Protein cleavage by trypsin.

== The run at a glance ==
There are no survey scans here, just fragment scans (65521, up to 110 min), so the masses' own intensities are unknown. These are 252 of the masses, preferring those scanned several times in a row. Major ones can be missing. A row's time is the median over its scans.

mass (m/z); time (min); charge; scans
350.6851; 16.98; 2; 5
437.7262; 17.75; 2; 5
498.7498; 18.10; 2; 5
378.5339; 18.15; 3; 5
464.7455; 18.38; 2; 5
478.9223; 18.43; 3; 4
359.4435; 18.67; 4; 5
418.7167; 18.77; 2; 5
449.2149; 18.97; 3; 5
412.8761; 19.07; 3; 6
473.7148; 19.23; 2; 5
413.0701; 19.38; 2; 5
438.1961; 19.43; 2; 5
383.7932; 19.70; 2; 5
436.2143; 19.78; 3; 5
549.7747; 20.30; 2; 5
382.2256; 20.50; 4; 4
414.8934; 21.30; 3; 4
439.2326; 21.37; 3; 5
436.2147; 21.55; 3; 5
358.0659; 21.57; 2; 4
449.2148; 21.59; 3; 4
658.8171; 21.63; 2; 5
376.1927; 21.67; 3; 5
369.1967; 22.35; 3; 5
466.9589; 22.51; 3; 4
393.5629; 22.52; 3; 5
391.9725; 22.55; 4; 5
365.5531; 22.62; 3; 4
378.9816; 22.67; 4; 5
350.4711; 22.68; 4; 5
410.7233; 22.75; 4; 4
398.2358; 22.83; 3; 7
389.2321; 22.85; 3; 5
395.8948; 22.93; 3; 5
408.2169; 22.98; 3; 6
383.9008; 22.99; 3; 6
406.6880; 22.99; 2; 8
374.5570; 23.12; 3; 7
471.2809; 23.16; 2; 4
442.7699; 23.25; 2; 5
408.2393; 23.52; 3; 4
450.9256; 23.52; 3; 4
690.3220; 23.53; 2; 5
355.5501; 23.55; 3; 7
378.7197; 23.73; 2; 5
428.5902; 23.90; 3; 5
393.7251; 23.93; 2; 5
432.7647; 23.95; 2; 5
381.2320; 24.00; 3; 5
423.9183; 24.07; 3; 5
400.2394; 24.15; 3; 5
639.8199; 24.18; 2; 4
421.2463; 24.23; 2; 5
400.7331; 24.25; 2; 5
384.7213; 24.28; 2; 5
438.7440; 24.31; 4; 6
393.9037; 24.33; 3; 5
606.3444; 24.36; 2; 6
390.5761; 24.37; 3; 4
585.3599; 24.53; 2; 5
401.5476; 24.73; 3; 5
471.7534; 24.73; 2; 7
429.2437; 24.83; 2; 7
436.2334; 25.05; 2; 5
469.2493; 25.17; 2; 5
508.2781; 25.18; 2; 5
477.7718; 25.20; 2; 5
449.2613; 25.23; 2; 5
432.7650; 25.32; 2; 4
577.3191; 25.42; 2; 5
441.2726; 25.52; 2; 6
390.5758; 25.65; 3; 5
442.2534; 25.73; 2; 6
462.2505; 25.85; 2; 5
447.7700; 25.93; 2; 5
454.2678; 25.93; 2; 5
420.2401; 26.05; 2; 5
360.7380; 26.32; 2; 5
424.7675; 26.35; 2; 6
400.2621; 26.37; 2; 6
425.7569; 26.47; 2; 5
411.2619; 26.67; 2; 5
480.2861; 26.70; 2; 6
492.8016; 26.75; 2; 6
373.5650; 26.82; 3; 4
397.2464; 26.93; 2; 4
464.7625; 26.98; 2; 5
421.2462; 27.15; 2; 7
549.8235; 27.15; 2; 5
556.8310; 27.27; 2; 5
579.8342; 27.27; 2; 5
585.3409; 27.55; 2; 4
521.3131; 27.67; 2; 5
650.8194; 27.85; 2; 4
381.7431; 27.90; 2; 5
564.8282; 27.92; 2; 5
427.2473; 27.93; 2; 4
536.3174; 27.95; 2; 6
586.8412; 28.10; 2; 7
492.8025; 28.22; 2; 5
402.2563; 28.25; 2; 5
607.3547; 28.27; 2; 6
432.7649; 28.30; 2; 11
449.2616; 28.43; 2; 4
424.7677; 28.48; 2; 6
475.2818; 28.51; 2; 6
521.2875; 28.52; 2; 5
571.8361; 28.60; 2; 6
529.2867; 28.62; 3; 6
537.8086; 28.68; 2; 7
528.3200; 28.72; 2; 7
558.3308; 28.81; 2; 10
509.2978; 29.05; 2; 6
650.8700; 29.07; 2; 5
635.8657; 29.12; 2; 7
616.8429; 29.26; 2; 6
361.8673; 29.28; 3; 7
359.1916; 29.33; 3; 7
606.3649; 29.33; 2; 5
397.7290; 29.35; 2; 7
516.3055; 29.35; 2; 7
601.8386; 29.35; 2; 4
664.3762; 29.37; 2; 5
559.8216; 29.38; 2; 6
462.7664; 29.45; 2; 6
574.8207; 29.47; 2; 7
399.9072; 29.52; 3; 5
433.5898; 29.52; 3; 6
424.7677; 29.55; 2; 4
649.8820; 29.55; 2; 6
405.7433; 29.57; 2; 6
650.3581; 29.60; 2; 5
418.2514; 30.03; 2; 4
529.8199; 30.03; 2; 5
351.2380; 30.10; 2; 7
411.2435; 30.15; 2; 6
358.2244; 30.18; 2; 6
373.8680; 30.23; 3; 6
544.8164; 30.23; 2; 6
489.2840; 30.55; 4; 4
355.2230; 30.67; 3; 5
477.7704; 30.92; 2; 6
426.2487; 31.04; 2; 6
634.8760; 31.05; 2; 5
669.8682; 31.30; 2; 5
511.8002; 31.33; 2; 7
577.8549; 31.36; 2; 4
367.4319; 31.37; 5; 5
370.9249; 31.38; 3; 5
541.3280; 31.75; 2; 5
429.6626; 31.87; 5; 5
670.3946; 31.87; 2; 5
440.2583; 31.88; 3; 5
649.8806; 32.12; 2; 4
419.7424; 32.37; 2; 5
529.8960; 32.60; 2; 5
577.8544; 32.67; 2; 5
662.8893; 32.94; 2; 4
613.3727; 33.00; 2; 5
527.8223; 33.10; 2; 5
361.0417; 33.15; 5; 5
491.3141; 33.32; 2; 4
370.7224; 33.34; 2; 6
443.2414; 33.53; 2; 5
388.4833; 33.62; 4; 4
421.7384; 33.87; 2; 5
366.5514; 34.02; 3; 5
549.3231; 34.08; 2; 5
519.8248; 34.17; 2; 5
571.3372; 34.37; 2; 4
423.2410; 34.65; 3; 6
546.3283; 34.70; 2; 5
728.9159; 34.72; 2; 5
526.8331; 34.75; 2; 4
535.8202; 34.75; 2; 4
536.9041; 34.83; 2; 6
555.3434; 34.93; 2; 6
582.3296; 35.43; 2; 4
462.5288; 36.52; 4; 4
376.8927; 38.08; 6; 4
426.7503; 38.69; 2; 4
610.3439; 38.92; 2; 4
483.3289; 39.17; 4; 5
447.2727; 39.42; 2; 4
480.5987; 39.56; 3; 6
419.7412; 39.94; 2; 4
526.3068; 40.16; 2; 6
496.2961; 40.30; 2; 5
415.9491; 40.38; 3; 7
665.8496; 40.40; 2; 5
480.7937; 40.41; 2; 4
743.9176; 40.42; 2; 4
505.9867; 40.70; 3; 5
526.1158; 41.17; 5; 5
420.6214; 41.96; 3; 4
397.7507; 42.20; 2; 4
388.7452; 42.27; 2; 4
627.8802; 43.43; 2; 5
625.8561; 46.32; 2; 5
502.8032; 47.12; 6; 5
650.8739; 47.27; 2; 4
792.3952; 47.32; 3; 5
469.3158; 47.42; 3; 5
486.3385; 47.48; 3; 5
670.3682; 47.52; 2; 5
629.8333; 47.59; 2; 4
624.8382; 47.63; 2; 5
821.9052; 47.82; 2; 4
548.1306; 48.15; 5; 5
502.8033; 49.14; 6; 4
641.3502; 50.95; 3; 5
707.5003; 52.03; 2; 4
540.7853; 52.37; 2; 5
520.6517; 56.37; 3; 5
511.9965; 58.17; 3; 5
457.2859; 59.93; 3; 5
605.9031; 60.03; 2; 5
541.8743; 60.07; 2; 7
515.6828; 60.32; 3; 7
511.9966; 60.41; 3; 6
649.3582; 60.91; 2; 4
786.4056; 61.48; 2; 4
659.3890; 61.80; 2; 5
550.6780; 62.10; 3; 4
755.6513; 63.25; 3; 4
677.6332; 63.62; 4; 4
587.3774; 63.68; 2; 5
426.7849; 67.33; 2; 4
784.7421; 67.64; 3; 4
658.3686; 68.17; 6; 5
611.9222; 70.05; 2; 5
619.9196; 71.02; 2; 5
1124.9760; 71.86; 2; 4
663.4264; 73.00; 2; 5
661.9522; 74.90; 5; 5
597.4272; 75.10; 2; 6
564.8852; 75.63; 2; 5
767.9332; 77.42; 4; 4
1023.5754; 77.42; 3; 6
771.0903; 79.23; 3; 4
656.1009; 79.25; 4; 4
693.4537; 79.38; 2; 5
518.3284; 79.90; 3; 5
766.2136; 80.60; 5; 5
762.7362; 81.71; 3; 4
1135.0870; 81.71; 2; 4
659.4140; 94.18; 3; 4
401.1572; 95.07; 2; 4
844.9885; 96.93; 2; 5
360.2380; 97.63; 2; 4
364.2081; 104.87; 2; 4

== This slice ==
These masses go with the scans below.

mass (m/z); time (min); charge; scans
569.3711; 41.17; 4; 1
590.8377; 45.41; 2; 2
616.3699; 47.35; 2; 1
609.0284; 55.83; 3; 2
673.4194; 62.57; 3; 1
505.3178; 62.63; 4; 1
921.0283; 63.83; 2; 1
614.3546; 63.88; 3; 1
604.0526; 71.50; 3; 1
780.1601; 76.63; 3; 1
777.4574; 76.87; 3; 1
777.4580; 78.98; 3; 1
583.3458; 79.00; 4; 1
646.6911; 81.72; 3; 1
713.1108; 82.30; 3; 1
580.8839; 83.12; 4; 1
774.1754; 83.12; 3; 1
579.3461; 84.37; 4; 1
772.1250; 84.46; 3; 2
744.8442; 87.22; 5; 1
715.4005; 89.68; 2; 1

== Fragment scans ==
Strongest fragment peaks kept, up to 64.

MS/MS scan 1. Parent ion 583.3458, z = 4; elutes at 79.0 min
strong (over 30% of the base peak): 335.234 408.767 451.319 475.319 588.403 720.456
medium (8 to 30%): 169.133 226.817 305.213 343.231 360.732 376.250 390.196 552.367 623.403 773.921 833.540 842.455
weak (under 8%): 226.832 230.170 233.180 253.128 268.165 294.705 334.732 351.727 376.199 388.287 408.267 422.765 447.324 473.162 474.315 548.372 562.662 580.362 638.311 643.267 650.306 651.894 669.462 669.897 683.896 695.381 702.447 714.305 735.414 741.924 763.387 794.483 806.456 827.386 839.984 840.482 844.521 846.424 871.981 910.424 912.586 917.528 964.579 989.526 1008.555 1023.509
Peaks accounted for:
ion	m/z
y1 +K[TMTpro]	451.319
y2 +T	552.367
y3 +A	623.403
y4 +P	720.456
y4++	360.732
y5 +L	833.540
y6 +M	964.579
y12++	773.921
y14++ +PV	871.981
b1 +[TMTpro]-A	376.250
b2 +V	475.319
b3 +I	588.403
b7	912.586
b11++	683.896
y4-H2O	702.447
y4-H2O++	351.727
y5-H2O++	408.267
y12-CH4SO++	741.924
y14-CH4SO++	839.984
a2	447.324
internal-PVA	268.165
internal-GM[Oxidation]HM	473.162
cleaved tag	305.213
y14-CH4SO++ isotope	840.482
Peptide: [TMTpro]-AVIPVAGLGM[Oxidation]HMLPATK[TMTpro]
Certainty: very strong, 98%
Close rivals: none

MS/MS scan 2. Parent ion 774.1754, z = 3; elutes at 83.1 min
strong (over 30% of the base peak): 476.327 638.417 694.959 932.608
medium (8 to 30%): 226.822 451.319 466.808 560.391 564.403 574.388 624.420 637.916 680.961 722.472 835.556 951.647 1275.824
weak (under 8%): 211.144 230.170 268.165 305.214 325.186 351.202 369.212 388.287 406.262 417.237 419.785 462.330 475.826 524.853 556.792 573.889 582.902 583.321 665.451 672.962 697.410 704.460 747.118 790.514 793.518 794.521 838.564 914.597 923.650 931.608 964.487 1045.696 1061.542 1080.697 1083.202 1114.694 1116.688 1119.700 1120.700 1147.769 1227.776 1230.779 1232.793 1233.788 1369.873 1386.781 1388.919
Peaks accounted for:
ion	m/z
y1 +K[TMTpro]	451.319
y2 +L	564.403
y3 +T	665.451
y4 +G	722.472
y5 +L	835.556
y6 +P	932.608
y6++	466.808
y7 +I	1045.696
y10 +PVQ	1369.873
b1 +[TMTpro]-T	406.262
b2 +K[TMTpro]	838.564
b2++	419.785
b3 +L	951.647
b3++	476.327
b4++ +P	524.853
b5 +V	1147.769
b5++	574.388
b6 +Q	1275.824
b6++	638.417
b7 +I	1388.919
b7++	694.959
y4-H2O	704.460
y6-H2O	914.597
a3	923.650
internal-LP	211.144
internal-PLG	268.165
internal-PVQ	325.186
internal-PLGT	369.212
cleaved tag	305.214
Peptide: [TMTpro]-TK[TMTpro]LPVQIPLGTLK[TMTpro]
Certainty: very strong, 99%
Close rivals: none

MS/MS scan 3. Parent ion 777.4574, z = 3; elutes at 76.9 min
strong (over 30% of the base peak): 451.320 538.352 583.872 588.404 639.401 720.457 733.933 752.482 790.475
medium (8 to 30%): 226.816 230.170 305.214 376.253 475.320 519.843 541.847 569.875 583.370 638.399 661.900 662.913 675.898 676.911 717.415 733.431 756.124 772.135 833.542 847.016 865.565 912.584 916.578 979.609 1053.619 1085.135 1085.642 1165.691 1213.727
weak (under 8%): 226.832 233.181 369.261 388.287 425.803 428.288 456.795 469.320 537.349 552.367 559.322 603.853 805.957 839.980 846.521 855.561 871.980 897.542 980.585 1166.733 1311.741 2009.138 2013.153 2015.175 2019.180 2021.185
Same neutral mass as scan 1, at another charge, but 2 min earlier. A modification may sit on another residue here, which would move the fragments between the two sites. Shared peaks include scan 1's b2, b3, b7, y1, y2, y4, y5 and y14++.
Peaks accounted for:
ion	m/z
y1 +K[TMTpro]	451.320
y2 +T	552.367
y4 +PA	720.457
y5 +L	833.542
y6 +M[Oxidation]	980.585
y7++ +H	559.322
y14++	871.980
b1 +[TMTpro]-A	376.253
b2 +V	475.320
b3 +I	588.404
b6 +PVA	855.561
b7 +G	912.584
b10 +LGM	1213.727
b11++ +H	675.898
b13++ +M[Oxidation]L	805.957
y6-CH4SO	916.578
y14-CH4SO++	839.980
prec-CH4SO+++	756.124
cleaved tag	305.214
Peptide: [TMTpro]-AVIPVAGLGMHM[Oxidation]LPATK[TMTpro]
Certainty: very strong, 99%
Close rivals: none
Probably co-isolated: [TMTpro]-K[TMTpro]LSTQWNLLTSK[TMTpro] (3+), giving y2 538.352, y3 639.401, y4 752.482, y5 865.565, y6 979.609, y7 1165.691, b5 1166.733

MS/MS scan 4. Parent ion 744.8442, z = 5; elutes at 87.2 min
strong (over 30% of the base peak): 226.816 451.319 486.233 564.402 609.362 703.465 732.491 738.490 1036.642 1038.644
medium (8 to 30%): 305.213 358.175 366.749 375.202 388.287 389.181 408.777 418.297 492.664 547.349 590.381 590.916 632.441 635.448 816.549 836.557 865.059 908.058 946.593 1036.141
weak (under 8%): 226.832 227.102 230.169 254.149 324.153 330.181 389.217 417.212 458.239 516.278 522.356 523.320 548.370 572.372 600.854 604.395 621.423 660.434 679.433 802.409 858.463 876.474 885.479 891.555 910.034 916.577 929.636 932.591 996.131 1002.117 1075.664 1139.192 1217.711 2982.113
Peaks accounted for:
ion	m/z
y1 +K[TMTpro]	451.319
y2 +I	564.402
y4 +PA	732.491
y4++	366.749
y8	1217.711
y8++	609.362
b1 +[TMTpro]-L	418.297
b3 +AT	590.381
b4 +I	703.465
b5 +L	816.549
b6 +L	929.636
b8++ +NK[TMTpro]	738.490
b10++ +PV	836.557
b11++ +G	865.059
b12++ +Y	946.593
b13++ +V	996.131
b16++ +SAQ	1139.192
y8-NH3++	600.854
b3-H2O	572.372
internal-PE	227.102
internal-PVG	254.149
internal-PEP	324.153
internal-PPY	358.175
internal-PYQ	389.181
internal-PVGY	417.212
internal-PPYQ	486.233
internal-PVGYV	516.278
internal-NK[TMTpro]	547.349
internal-LNK[TMTpro]	660.434
cleaved tag	305.213
Peptide: [TMTpro]-LATILLNK[TMTpro]PVGYVSAQPEPPYQPAIK[TMTpro]
Certainty: very strong, 99%
Close rivals: none

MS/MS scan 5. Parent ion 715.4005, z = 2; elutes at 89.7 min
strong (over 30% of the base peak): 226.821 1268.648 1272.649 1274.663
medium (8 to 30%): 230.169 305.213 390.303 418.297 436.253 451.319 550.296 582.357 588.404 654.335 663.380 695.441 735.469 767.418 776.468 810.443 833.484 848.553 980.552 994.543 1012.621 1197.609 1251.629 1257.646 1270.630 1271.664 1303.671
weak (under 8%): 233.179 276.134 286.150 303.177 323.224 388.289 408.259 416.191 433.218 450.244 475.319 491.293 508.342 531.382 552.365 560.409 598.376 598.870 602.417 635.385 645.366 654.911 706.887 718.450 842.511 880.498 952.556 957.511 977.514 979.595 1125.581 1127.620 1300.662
Peaks accounted for:
ion	m/z
y2 +QR	303.177
y3 +F	450.244
y5 +GF	654.335
y6 +L	767.418
y7 +I	880.498
y8 +N	994.543
b1 +[TMTpro]-M	436.253
b2 +N	550.296
b3 +I	663.380
b4 +L	776.468
b5 +G	833.484
b6 +F	980.552
b7 +F	1127.620
y2-NH3	286.150
y3-NH3	433.218
y8-NH3	977.514
b3-H2O	645.366
a1	408.259
a3	635.385
a6	952.556
prec-NH3++	706.887
cleaved tag	305.213
Peptide: [TMTpro]-MNILGFFQR
Certainty: very strong, 99%
Close rivals: none

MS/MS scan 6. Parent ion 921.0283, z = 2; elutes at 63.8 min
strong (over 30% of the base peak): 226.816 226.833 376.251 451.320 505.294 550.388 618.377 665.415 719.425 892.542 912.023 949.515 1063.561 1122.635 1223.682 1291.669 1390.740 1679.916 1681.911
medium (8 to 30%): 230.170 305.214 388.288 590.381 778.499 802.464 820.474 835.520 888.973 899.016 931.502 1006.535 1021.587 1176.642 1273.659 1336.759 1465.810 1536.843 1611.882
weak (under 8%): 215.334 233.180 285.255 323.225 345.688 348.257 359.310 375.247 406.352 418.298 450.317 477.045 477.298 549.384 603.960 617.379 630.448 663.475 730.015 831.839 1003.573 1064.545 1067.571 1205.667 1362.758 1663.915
Peaks accounted for:
ion	m/z
y1 +K[TMTpro]	451.320
y2 +V	550.388
y3 +D	665.415
y4 +L	778.499
y5 +G	835.520
y6 +G	892.542
y7 +E	1021.587
y8 +T	1122.635
y9 +T	1223.682
y10 +L	1336.759
y11 +E	1465.810
b1 +[TMTpro]-A	376.251
b2 +E	505.294
b3 +L	618.377
b4 +T	719.425
b5 +T	820.474
b6 +E	949.515
b7 +G	1006.535
b8 +G	1063.561
b9 +L	1176.642
b10 +D	1291.669
b11 +V	1390.740
y7-H2O	1003.573
y9-H2O	1205.667
b5-H2O	802.464
b6-H2O	931.502
b10-H2O	1273.659
a1	348.257
a2	477.298
a3	590.381
prec-H2O++	912.023
cleaved tag	305.214
Peptide: [TMTpro]-AELTTEGGLDVK[TMTpro]
Certainty: very strong, 99%
Close rivals: none

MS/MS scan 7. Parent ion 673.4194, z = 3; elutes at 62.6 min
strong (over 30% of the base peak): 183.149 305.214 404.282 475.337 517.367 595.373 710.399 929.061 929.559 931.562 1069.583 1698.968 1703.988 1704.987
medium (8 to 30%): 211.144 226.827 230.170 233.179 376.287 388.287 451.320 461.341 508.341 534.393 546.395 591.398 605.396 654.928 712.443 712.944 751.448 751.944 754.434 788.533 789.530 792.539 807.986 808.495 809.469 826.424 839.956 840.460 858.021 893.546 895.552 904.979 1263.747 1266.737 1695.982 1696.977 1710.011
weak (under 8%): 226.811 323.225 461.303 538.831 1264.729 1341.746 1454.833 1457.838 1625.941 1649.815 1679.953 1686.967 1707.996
Peaks accounted for:
ion	m/z
y1 +K[TMTpro]	451.320
y2 +G	508.341
y3 +S	595.373
y4 +D	710.399
y5 +V	809.469
y7 +PY	1069.583
y8++ +K[TMTpro]	751.448
y9++ +L	807.986
b1 +[TMTpro]-V	404.282
b2 +L	517.367
b3++ +K[TMTpro]	475.337
b5++ +PY	605.396
b6++ +V	654.928
b7++ +D	712.443
a1	376.287
cleaved tag	305.214
b7++ isotope	712.944
y8++ isotope	751.944
Peptide: [TMTpro]-VLK[TMTpro]PYVDSGK[TMTpro]
Certainty: very strong, 99%
Close rivals: none

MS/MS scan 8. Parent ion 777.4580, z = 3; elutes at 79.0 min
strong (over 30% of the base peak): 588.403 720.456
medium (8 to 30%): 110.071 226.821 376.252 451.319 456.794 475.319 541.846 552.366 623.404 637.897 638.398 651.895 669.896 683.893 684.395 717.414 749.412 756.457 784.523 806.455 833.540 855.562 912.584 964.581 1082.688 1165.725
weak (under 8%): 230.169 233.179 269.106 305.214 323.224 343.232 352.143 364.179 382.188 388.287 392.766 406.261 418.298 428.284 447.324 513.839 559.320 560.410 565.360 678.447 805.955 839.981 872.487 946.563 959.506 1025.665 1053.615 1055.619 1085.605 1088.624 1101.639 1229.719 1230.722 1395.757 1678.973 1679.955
The same precursor as scan 3, but 2 min later. A modification may sit on another residue here, which would move the fragments between the two sites. Shared peaks include that scan's b3, b6, b7, b13++, y1, y2, y4 and y5.
Peaks accounted for:
ion	m/z
y1 +K[TMTpro]	451.319
y2 +T	552.366
y3 +A	623.404
y4 +P	720.456
y5 +L	833.540
y6 +M	964.581
y7 +H	1101.639
b1 +[TMTpro]-A	376.252
b2 +V	475.319
b3 +I	588.403
b5 +PV	784.523
b6 +A	855.562
b7 +G	912.584
b8 +L	1025.665
b9 +G	1082.688
b10 +M[Oxidation]	1229.719
b11++ +H	683.893
b12++ +M	749.412
b13++ +L	805.955
y6-H2O	946.563
b10-CH4SO	1165.725
a2	447.324
a3	560.410
internal-HM	269.106
internal-HML	382.188
immonium H	110.071
cleaved tag	305.214
b11++ isotope	684.395
b13++ isotope	806.455
b10 isotope	1230.722
Peptide: [TMTpro]-AVIPVAGLGM[Oxidation]HMLPATK[TMTpro]
Certainty: very strong, 99%
Close rivals: none

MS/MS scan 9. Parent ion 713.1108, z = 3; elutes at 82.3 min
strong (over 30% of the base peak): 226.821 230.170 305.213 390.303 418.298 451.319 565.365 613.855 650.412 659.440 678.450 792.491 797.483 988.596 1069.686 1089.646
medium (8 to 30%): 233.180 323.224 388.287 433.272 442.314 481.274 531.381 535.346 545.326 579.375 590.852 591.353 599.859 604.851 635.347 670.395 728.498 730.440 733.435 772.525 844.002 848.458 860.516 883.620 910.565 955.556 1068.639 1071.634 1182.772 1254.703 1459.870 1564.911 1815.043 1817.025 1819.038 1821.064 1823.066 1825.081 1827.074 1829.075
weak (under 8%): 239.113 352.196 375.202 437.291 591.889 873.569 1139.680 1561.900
Peaks accounted for:
ion	m/z
y1 +K[TMTpro]	451.319
y2 +K[TMTpro]	883.620
y2++	442.314
y4 +AD	1069.686
y4++	535.346
y5 +I	1182.772
y5++	591.889
y7 +NY	1459.870
y7++	730.440
y9++ +FI	860.516
b1 +[TMTpro]-I	418.298
b2 +F	565.365
b3 +I	678.450
b4 +N	792.491
b5 +Y	955.556
b6 +I	1068.639
b7 +A	1139.680
b8 +D	1254.703
b9++ +K[TMTpro]	844.002
a1	390.303
internal-FIN	375.202
cleaved tag	305.213
Peptide: [TMTpro]-IFINYIADK[TMTpro]K[TMTpro]
Certainty: very strong, 99%
Close rivals: none
Probably co-isolated: [TMTpro]-ILQITDTHLFAQK[TMTpro] (3+), giving b2 531.381, y2 579.375, y3 650.412, b3 659.440, b4 772.525, y4 797.483, b5 873.569, y5 910.565, b6 988.596, b7 1089.646

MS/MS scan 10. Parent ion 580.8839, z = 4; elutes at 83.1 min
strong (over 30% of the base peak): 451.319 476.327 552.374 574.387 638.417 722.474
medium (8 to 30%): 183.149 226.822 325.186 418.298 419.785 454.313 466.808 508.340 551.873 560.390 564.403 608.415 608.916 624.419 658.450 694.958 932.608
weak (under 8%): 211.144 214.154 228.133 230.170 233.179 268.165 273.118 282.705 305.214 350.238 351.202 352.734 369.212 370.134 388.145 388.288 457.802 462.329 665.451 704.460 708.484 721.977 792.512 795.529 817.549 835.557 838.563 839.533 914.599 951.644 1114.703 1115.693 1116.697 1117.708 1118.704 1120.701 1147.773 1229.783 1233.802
The same neutral mass as scan 2, at another charge and at about the same time. Recurring here: scan 2's b7++, y1, y2, y3, y4, y5, y6 and y6++.
Peaks accounted for:
ion	m/z
y1 +K[TMTpro]	451.319
y2 +L	564.403
y2++	282.705
y3 +T	665.451
y4 +G	722.474
y5 +L	835.557
y6 +P	932.608
y6++	466.808
b2 +[TMTpro]-TK[TMTpro]	838.563
b2++	419.785
b3 +L	951.644
b3++	476.327
b5 +PV	1147.773
b5++	574.387
b6++ +Q	638.417
b7++ +I	694.958
y4-H2O	704.460
y4-H2O++	352.734
y5-H2O	817.549
y6-H2O	914.599
y6-H2O++	457.802
internal-LP-CO	183.149
internal-LP	211.144
internal-VQ	228.133
internal-PLG	268.165
internal-PVQ	325.186
internal-PLGT	369.212
cleaved tag	305.214
Peptide: [TMTpro]-TK[TMTpro]LPVQIPLGTLK[TMTpro]
Certainty: very strong, 99%
Close rivals: none

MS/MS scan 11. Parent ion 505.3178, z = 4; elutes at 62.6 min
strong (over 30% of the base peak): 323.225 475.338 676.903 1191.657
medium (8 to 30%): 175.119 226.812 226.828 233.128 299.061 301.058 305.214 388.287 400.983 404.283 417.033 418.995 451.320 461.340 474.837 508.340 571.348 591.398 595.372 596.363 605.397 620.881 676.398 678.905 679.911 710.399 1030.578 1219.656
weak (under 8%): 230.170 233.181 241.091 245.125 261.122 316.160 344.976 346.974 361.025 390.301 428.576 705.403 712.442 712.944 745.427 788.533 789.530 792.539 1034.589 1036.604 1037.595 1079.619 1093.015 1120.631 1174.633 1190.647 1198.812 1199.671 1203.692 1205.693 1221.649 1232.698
The same neutral mass as scan 7, in a different charge state and at about the same time. Recurring here: scan 7's b1, b3++, b5++, b7++, y1, y2, y3 and y4.
Peaks accounted for:
ion	m/z
y1 +K[TMTpro]	451.320
y2 +G	508.340
y3 +S	595.372
y4 +D	710.399
b1 +[TMTpro]-V	404.283
b3++ +LK[TMTpro]	475.338
b5++ +PY	605.397
b7++ +VD	712.442
cleaved tag	305.214
b7++ isotope	712.944
Peptide: [TMTpro]-VLK[TMTpro]PYVDSGK[TMTpro]
Certainty: very strong, 99%
Close rivals: none

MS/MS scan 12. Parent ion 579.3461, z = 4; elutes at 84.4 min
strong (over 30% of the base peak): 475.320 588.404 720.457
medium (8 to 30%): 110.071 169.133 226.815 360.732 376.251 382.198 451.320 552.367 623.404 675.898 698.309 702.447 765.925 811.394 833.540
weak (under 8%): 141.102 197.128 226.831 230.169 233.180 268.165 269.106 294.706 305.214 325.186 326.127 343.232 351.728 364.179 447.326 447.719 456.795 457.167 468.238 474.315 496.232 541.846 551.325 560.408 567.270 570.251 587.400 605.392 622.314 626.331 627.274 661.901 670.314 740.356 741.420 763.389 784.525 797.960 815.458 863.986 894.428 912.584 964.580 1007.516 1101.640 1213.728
Against scan 3, the neutral mass is about 16.00 Da lighter. Recurring here: scan 3's b3, b7, b10, b11++, y1, y2, y4 and y5. Moved by the same mass, divided by the ion's charge: scan 3's b13++ to 797.960, y6 to 964.580, y7++ to 551.325, y14++ to 863.986.
Peaks accounted for:
ion	m/z
y1 +K[TMTpro]	451.320
y2 +T	552.367
y3 +A	623.404
y4 +P	720.457
y4++	360.732
y5 +L	833.540
y6 +M	964.580
y7 +H	1101.640
y7++	551.325
y12++	765.925
y13++ +V	815.458
y14++ +P	863.986
b1 +[TMTpro]-A	376.251
b2 +V	475.320
b3 +I	588.404
b5 +PV	784.525
b7 +AG	912.584
b10 +LGM	1213.728
b11++ +H	675.898
b12++ +M	741.420
b13++ +L	797.960
y3-H2O	605.392
y4-H2O	702.447
y4-H2O++	351.728
a2	447.326
a3	560.408
internal-PV-CO	169.133
internal-PV	197.128
internal-PVA	268.165
internal-MH	269.106
internal-PVAG	325.186
internal-GMH	326.127
internal-GMHM	457.167
immonium H	110.071
cleaved tag	305.214
Peptide: [TMTpro]-AVIPVAGLGMHMLPATK[TMTpro]
Certainty: very strong, 99%
Close rivals: none

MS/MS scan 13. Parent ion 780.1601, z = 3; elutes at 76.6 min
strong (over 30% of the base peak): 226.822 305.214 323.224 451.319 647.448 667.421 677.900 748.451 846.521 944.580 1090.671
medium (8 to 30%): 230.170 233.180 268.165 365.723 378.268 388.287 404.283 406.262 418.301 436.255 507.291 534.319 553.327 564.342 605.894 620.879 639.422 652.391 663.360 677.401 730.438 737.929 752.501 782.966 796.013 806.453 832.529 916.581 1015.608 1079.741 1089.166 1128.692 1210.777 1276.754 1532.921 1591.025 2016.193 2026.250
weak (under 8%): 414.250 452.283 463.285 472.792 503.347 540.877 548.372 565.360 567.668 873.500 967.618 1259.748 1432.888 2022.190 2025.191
Peaks accounted for:
ion	m/z
y1 +K[TMTpro]	451.319
y4 +K[TMTpro]PV	1079.741
y5 +M	1210.777
y5++	605.894
y9	1591.025
y9++	796.013
b1 +[TMTpro]-T	406.262
b2 +G	463.285
b3 +A	534.319
b5 +LT	748.451
b7 +PV	944.580
b8 +A	1015.608
b9 +I	1128.692
b11++ +MK[TMTpro]	846.521
b5-H2O	730.438
a1	378.268
a7	916.581
internal-PVA	268.165
cleaved tag	305.214
Peptide: [TMTpro]-TGALTPVAIMK[TMTpro]PVK[TMTpro]
Certainty: very strong, 99%
Close rivals: none

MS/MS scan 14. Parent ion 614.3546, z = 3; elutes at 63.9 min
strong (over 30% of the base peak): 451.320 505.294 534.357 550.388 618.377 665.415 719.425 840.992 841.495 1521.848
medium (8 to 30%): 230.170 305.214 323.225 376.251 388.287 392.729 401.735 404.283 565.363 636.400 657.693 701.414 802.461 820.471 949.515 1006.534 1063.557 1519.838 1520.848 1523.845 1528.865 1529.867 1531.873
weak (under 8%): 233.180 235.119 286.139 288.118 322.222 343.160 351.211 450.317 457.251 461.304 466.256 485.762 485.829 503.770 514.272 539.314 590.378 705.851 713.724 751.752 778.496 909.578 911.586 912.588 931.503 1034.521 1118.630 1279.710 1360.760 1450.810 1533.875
The same neutral mass as scan 6, in a different charge state and at about the same time. Recurring here: that scan's b5, b6, b7, b8, y1, y2, y3 and y4.
Peaks accounted for:
ion	m/z
y1 +K[TMTpro]	451.320
y2 +V	550.388
y3 +D	665.415
y4 +L	778.496
b1 +[TMTpro]-A	376.251
b2 +E	505.294
b3 +L	618.377
b4 +T	719.425
b5 +T	820.471
b6 +E	949.515
b7 +G	1006.534
b8 +G	1063.557
b4-H2O	701.414
b5-H2O	802.461
b6-H2O	931.503
a3	590.378
internal-GLD	286.139
internal-TEG	288.118
internal-GGLD	343.160
cleaved tag	305.214
Peptide: [TMTpro]-AELTTEGGLDVK[TMTpro]
Certainty: very strong, 99%
Close rivals: none

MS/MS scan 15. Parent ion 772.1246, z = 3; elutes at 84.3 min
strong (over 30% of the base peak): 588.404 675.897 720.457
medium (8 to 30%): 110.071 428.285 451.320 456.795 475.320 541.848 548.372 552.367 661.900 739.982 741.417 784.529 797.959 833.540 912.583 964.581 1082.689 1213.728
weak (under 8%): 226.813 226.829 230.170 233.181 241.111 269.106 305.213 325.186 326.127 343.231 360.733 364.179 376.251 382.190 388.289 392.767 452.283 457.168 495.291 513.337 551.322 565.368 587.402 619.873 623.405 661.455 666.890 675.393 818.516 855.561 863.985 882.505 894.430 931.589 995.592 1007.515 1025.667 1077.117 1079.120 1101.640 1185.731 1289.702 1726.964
Same neutral mass as scan 12, in a different charge state and at about the same time. Shared peaks include scan 12's y3, y4, y4++, y5, y6, y7, y7++ and y14++.
Peaks accounted for:
ion	m/z
y1 +K[TMTpro]	451.320
y2 +T	552.367
y3 +A	623.405
y4 +P	720.457
y4++	360.733
y5 +L	833.540
y6 +M	964.581
y7 +H	1101.640
y7++	551.322
y9 +GM	1289.702
y14	1726.964
y14++	863.985
b1 +[TMTpro]-A	376.251
b2 +V	475.320
b3 +I	588.404
b5 +PV	784.529
b6 +A	855.561
b7 +G	912.583
b8 +L	1025.667
b9 +G	1082.689
b10 +M	1213.728
b11++ +H	675.897
b12++ +M	741.417
b13++ +L	797.959
b11-H2O++	666.890
a10	1185.731
internal-MH-CO	241.111
internal-MH	269.106
internal-PVAG	325.186
internal-GMH	326.127
internal-HML	382.190
internal-GMHM	457.168
internal-PVAGLG	495.291
immonium H	110.071
cleaved tag	305.213
Peptide: [TMTpro]-AVIPVAGLGMHMLPATK[TMTpro]
Certainty: very strong, 99%
Close rivals: none

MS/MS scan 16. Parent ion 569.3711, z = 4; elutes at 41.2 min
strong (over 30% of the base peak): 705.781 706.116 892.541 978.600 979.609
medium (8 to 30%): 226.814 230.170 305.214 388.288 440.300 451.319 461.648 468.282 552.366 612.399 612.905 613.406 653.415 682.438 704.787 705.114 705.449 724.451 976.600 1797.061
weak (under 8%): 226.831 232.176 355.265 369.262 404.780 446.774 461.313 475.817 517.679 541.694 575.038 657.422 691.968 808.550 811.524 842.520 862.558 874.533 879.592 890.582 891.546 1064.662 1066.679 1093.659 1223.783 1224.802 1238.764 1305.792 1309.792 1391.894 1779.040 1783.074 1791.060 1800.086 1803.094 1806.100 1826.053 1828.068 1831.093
Peaks accounted for:
ion	m/z
y1 +K[TMTpro]	451.319
y2 +T	552.366
y3 +T	653.415
y4 +A	724.451
y6 +PA	892.541
y6++	446.774
b1++ +[TMTpro]-K[TMTpro]	369.262
b2 +A	808.550
b2++	404.780
b3 +A	879.592
b3++	440.300
b4++ +A	475.817
b5++ +K[TMTpro]	691.968
b5+++	461.648
b7+++ +PA	517.679
b8++ +A	811.524
b9+++ +T	575.038
y6-H2O	874.533
b3-NH3	862.558
cleaved tag	305.214
Peptide: [TMTpro]-K[TMTpro]AAAK[TMTpro]PAATTK[TMTpro]
Certainty: very strong, 99%
Close rivals: none

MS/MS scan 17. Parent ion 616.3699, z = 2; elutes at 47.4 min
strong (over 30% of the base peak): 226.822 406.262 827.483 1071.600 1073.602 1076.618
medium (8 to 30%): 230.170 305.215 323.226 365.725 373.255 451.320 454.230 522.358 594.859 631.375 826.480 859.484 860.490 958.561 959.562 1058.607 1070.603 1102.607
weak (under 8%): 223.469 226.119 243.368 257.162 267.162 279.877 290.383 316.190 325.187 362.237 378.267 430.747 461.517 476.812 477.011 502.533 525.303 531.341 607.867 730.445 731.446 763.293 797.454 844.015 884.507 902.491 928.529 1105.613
Peaks accounted for:
ion	m/z
y3 +VVR	373.255
y7	826.480
b1 +[TMTpro]-T	406.262
b3 +PQ	631.375
b4 +V	730.445
b5 +E	859.484
b6 +V	958.561
y2-NH3	257.162
a1	378.267
prec-NH3++	607.867
cleaved tag	305.215
b6 isotope	959.562
Peptide: [TMTpro]-TPQVEVVR
Certainty: strong, 95%
Close rivals: none

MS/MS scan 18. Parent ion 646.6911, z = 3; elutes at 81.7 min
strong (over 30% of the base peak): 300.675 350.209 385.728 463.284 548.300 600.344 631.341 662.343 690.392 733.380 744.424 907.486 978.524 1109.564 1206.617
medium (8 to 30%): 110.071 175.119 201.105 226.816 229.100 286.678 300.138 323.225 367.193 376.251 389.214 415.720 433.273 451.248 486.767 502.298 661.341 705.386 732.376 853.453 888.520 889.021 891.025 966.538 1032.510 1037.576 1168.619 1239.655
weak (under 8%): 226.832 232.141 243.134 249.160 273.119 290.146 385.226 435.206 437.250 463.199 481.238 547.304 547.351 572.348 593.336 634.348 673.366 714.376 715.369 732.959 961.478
Peaks accounted for:
ion	m/z
y1 +R	175.119
y5	593.336
y6 +P	690.392
y7 +Y	853.453
y8 +L	966.538
y9 +A	1037.576
y10 +M	1168.619
y11 +A	1239.655
b2 +[TMTpro]-SA	463.284
b3 +H	600.344
b3++	300.675
b4++ +V	350.209
b5++ +A	385.728
b6++ +M	451.248
b7++ +A	486.767
b10++ +LYP	673.366
a3	572.348
immonium H	110.071
Peptide: [TMTpro]-SAHVAMALYPLSAFR
Certainty: very strong, 99%
Close rivals: none

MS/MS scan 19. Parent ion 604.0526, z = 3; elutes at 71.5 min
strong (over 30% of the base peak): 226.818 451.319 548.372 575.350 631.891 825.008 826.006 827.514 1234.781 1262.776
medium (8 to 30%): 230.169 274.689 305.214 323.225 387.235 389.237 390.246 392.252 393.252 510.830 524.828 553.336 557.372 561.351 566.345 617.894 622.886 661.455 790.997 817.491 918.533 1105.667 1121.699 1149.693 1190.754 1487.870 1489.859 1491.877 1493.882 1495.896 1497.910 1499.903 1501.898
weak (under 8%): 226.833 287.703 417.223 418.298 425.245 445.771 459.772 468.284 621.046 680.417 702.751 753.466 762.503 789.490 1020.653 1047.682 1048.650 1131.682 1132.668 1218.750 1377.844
Peaks accounted for:
ion	m/z
y1 +K[TMTpro]	451.319
y2 +P	548.372
y2++	274.689
y3 +L	661.455
y4 +T	762.503
b1 +[TMTpro]-L	418.298
b2++ +R	287.703
b5++ +PYT	468.284
b6 +L	1048.650
b6++	524.828
b7 +T	1149.693
b7++	575.350
b8 +L	1262.776
b8++	631.891
b9++ +P	680.417
y7-H2O++	561.351
b2-NH3	557.372
b4-NH3	817.491
b5-NH3	918.533
b5-NH3++	459.772
b7-H2O	1131.682
b7-NH3	1132.668
b7-H2O++	566.345
b8-H2O++	622.886
a6	1020.653
a7	1121.699
a8	1234.781
internal-RPY	417.223
cleaved tag	305.214
Peptide: [TMTpro]-LRPYTLTLPK[TMTpro]
Certainty: strong, 95%
Close rivals: [TMTpro]-LRPYTTILPK[TMTpro] [very weak, 5%]
The evidence is split between these peptides.

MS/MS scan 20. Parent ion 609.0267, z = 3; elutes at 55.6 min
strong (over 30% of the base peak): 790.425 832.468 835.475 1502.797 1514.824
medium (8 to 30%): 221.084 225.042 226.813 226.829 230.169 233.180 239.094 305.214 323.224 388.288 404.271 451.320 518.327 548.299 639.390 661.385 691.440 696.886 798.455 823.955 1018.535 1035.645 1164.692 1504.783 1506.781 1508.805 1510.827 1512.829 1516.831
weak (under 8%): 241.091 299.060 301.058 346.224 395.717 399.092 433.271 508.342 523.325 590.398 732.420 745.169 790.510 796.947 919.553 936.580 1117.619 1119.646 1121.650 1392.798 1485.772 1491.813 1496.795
Peaks accounted for:
ion	m/z
y1 +K[TMTpro]	451.320
y4++ +VTR	404.271
y5 +E	936.580
y6 +V	1035.645
y6++	518.327
y7 +E	1164.692
y8++ +L	639.390
y9 +D	1392.798
y10++ +A	732.420
b2 +[TMTpro]-GA	433.271
b3 +D	548.299
b4 +L	661.385
b5 +E	790.425
b7 +VE	1018.535
y2-NH3	590.398
y3-NH3	691.440
y3-NH3++	346.224
y4-NH3	790.510
y5-NH3	919.553
cleaved tag	305.214
Peptide: [TMTpro]-GADLEVEVTRK[TMTpro]
Certainty: very strong, 99%
Close rivals: none

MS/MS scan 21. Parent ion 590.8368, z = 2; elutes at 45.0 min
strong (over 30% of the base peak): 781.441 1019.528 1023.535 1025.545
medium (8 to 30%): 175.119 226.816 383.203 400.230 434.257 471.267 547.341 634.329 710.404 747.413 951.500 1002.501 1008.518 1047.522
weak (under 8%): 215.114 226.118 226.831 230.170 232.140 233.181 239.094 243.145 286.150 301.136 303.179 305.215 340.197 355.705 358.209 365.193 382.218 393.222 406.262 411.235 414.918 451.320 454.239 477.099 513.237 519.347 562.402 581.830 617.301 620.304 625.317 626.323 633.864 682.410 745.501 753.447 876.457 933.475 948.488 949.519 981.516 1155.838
Peaks accounted for:
ion	m/z
y1 +R	175.119
y2 +G	232.140
y3 +A	303.179
y4 +P	400.230
y5 +A	471.267
y6 +Y	634.329
y7 +I	747.413
b1 +[TMTpro]-E	434.257
b2 +I	547.341
b3 +Y	710.404
b4 +A	781.441
y2-NH3	215.114
y3-NH3	286.150
y4-H2O	382.218
y4-NH3	383.203
y5-NH3	454.239
y6-NH3	617.301
a1	406.262
a2	519.347
a3	682.410
a4	753.447
prec-H2O++	581.830
internal-PAG	226.118
cleaved tag	305.215
Peptide: [TMTpro]-EIYAPAGR
Certainty: very strong, 99%
Close rivals: none

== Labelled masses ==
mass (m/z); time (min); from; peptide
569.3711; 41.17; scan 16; [TMTpro]-K[TMTpro]AAAK[TMTpro]PAATTK[TMTpro]
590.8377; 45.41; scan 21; [TMTpro]-EIYAPAGR
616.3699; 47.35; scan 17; [TMTpro]-TPQVEVVR
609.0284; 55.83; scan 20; [TMTpro]-GADLEVEVTRK[TMTpro]
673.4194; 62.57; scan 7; [TMTpro]-VLK[TMTpro]PYVDSGK[TMTpro]
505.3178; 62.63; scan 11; [TMTpro]-VLK[TMTpro]PYVDSGK[TMTpro]
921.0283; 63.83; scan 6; [TMTpro]-AELTTEGGLDVK[TMTpro]
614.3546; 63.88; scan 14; [TMTpro]-AELTTEGGLDVK[TMTpro]
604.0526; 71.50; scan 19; [TMTpro]-LRPYTLTLPK[TMTpro]
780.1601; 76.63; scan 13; [TMTpro]-TGALTPVAIMK[TMTpro]PVK[TMTpro]
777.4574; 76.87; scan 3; [TMTpro]-AVIPVAGLGMHM[Oxidation]LPATK[TMTpro]
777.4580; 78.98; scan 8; [TMTpro]-AVIPVAGLGM[Oxidation]HMLPATK[TMTpro]
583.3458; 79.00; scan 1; [TMTpro]-AVIPVAGLGM[Oxidation]HMLPATK[TMTpro]
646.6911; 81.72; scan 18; [TMTpro]-SAHVAMALYPLSAFR
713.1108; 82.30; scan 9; [TMTpro]-IFINYIADK[TMTpro]K[TMTpro]
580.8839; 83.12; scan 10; [TMTpro]-TK[TMTpro]LPVQIPLGTLK[TMTpro]
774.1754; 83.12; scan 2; [TMTpro]-TK[TMTpro]LPVQIPLGTLK[TMTpro]
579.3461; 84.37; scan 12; [TMTpro]-AVIPVAGLGMHMLPATK[TMTpro]
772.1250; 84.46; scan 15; [TMTpro]-AVIPVAGLGMHMLPATK[TMTpro]
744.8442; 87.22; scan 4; [TMTpro]-LATILLNK[TMTpro]PVGYVSAQPEPPYQPAIK[TMTpro]
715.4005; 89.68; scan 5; [TMTpro]-MNILGFFQR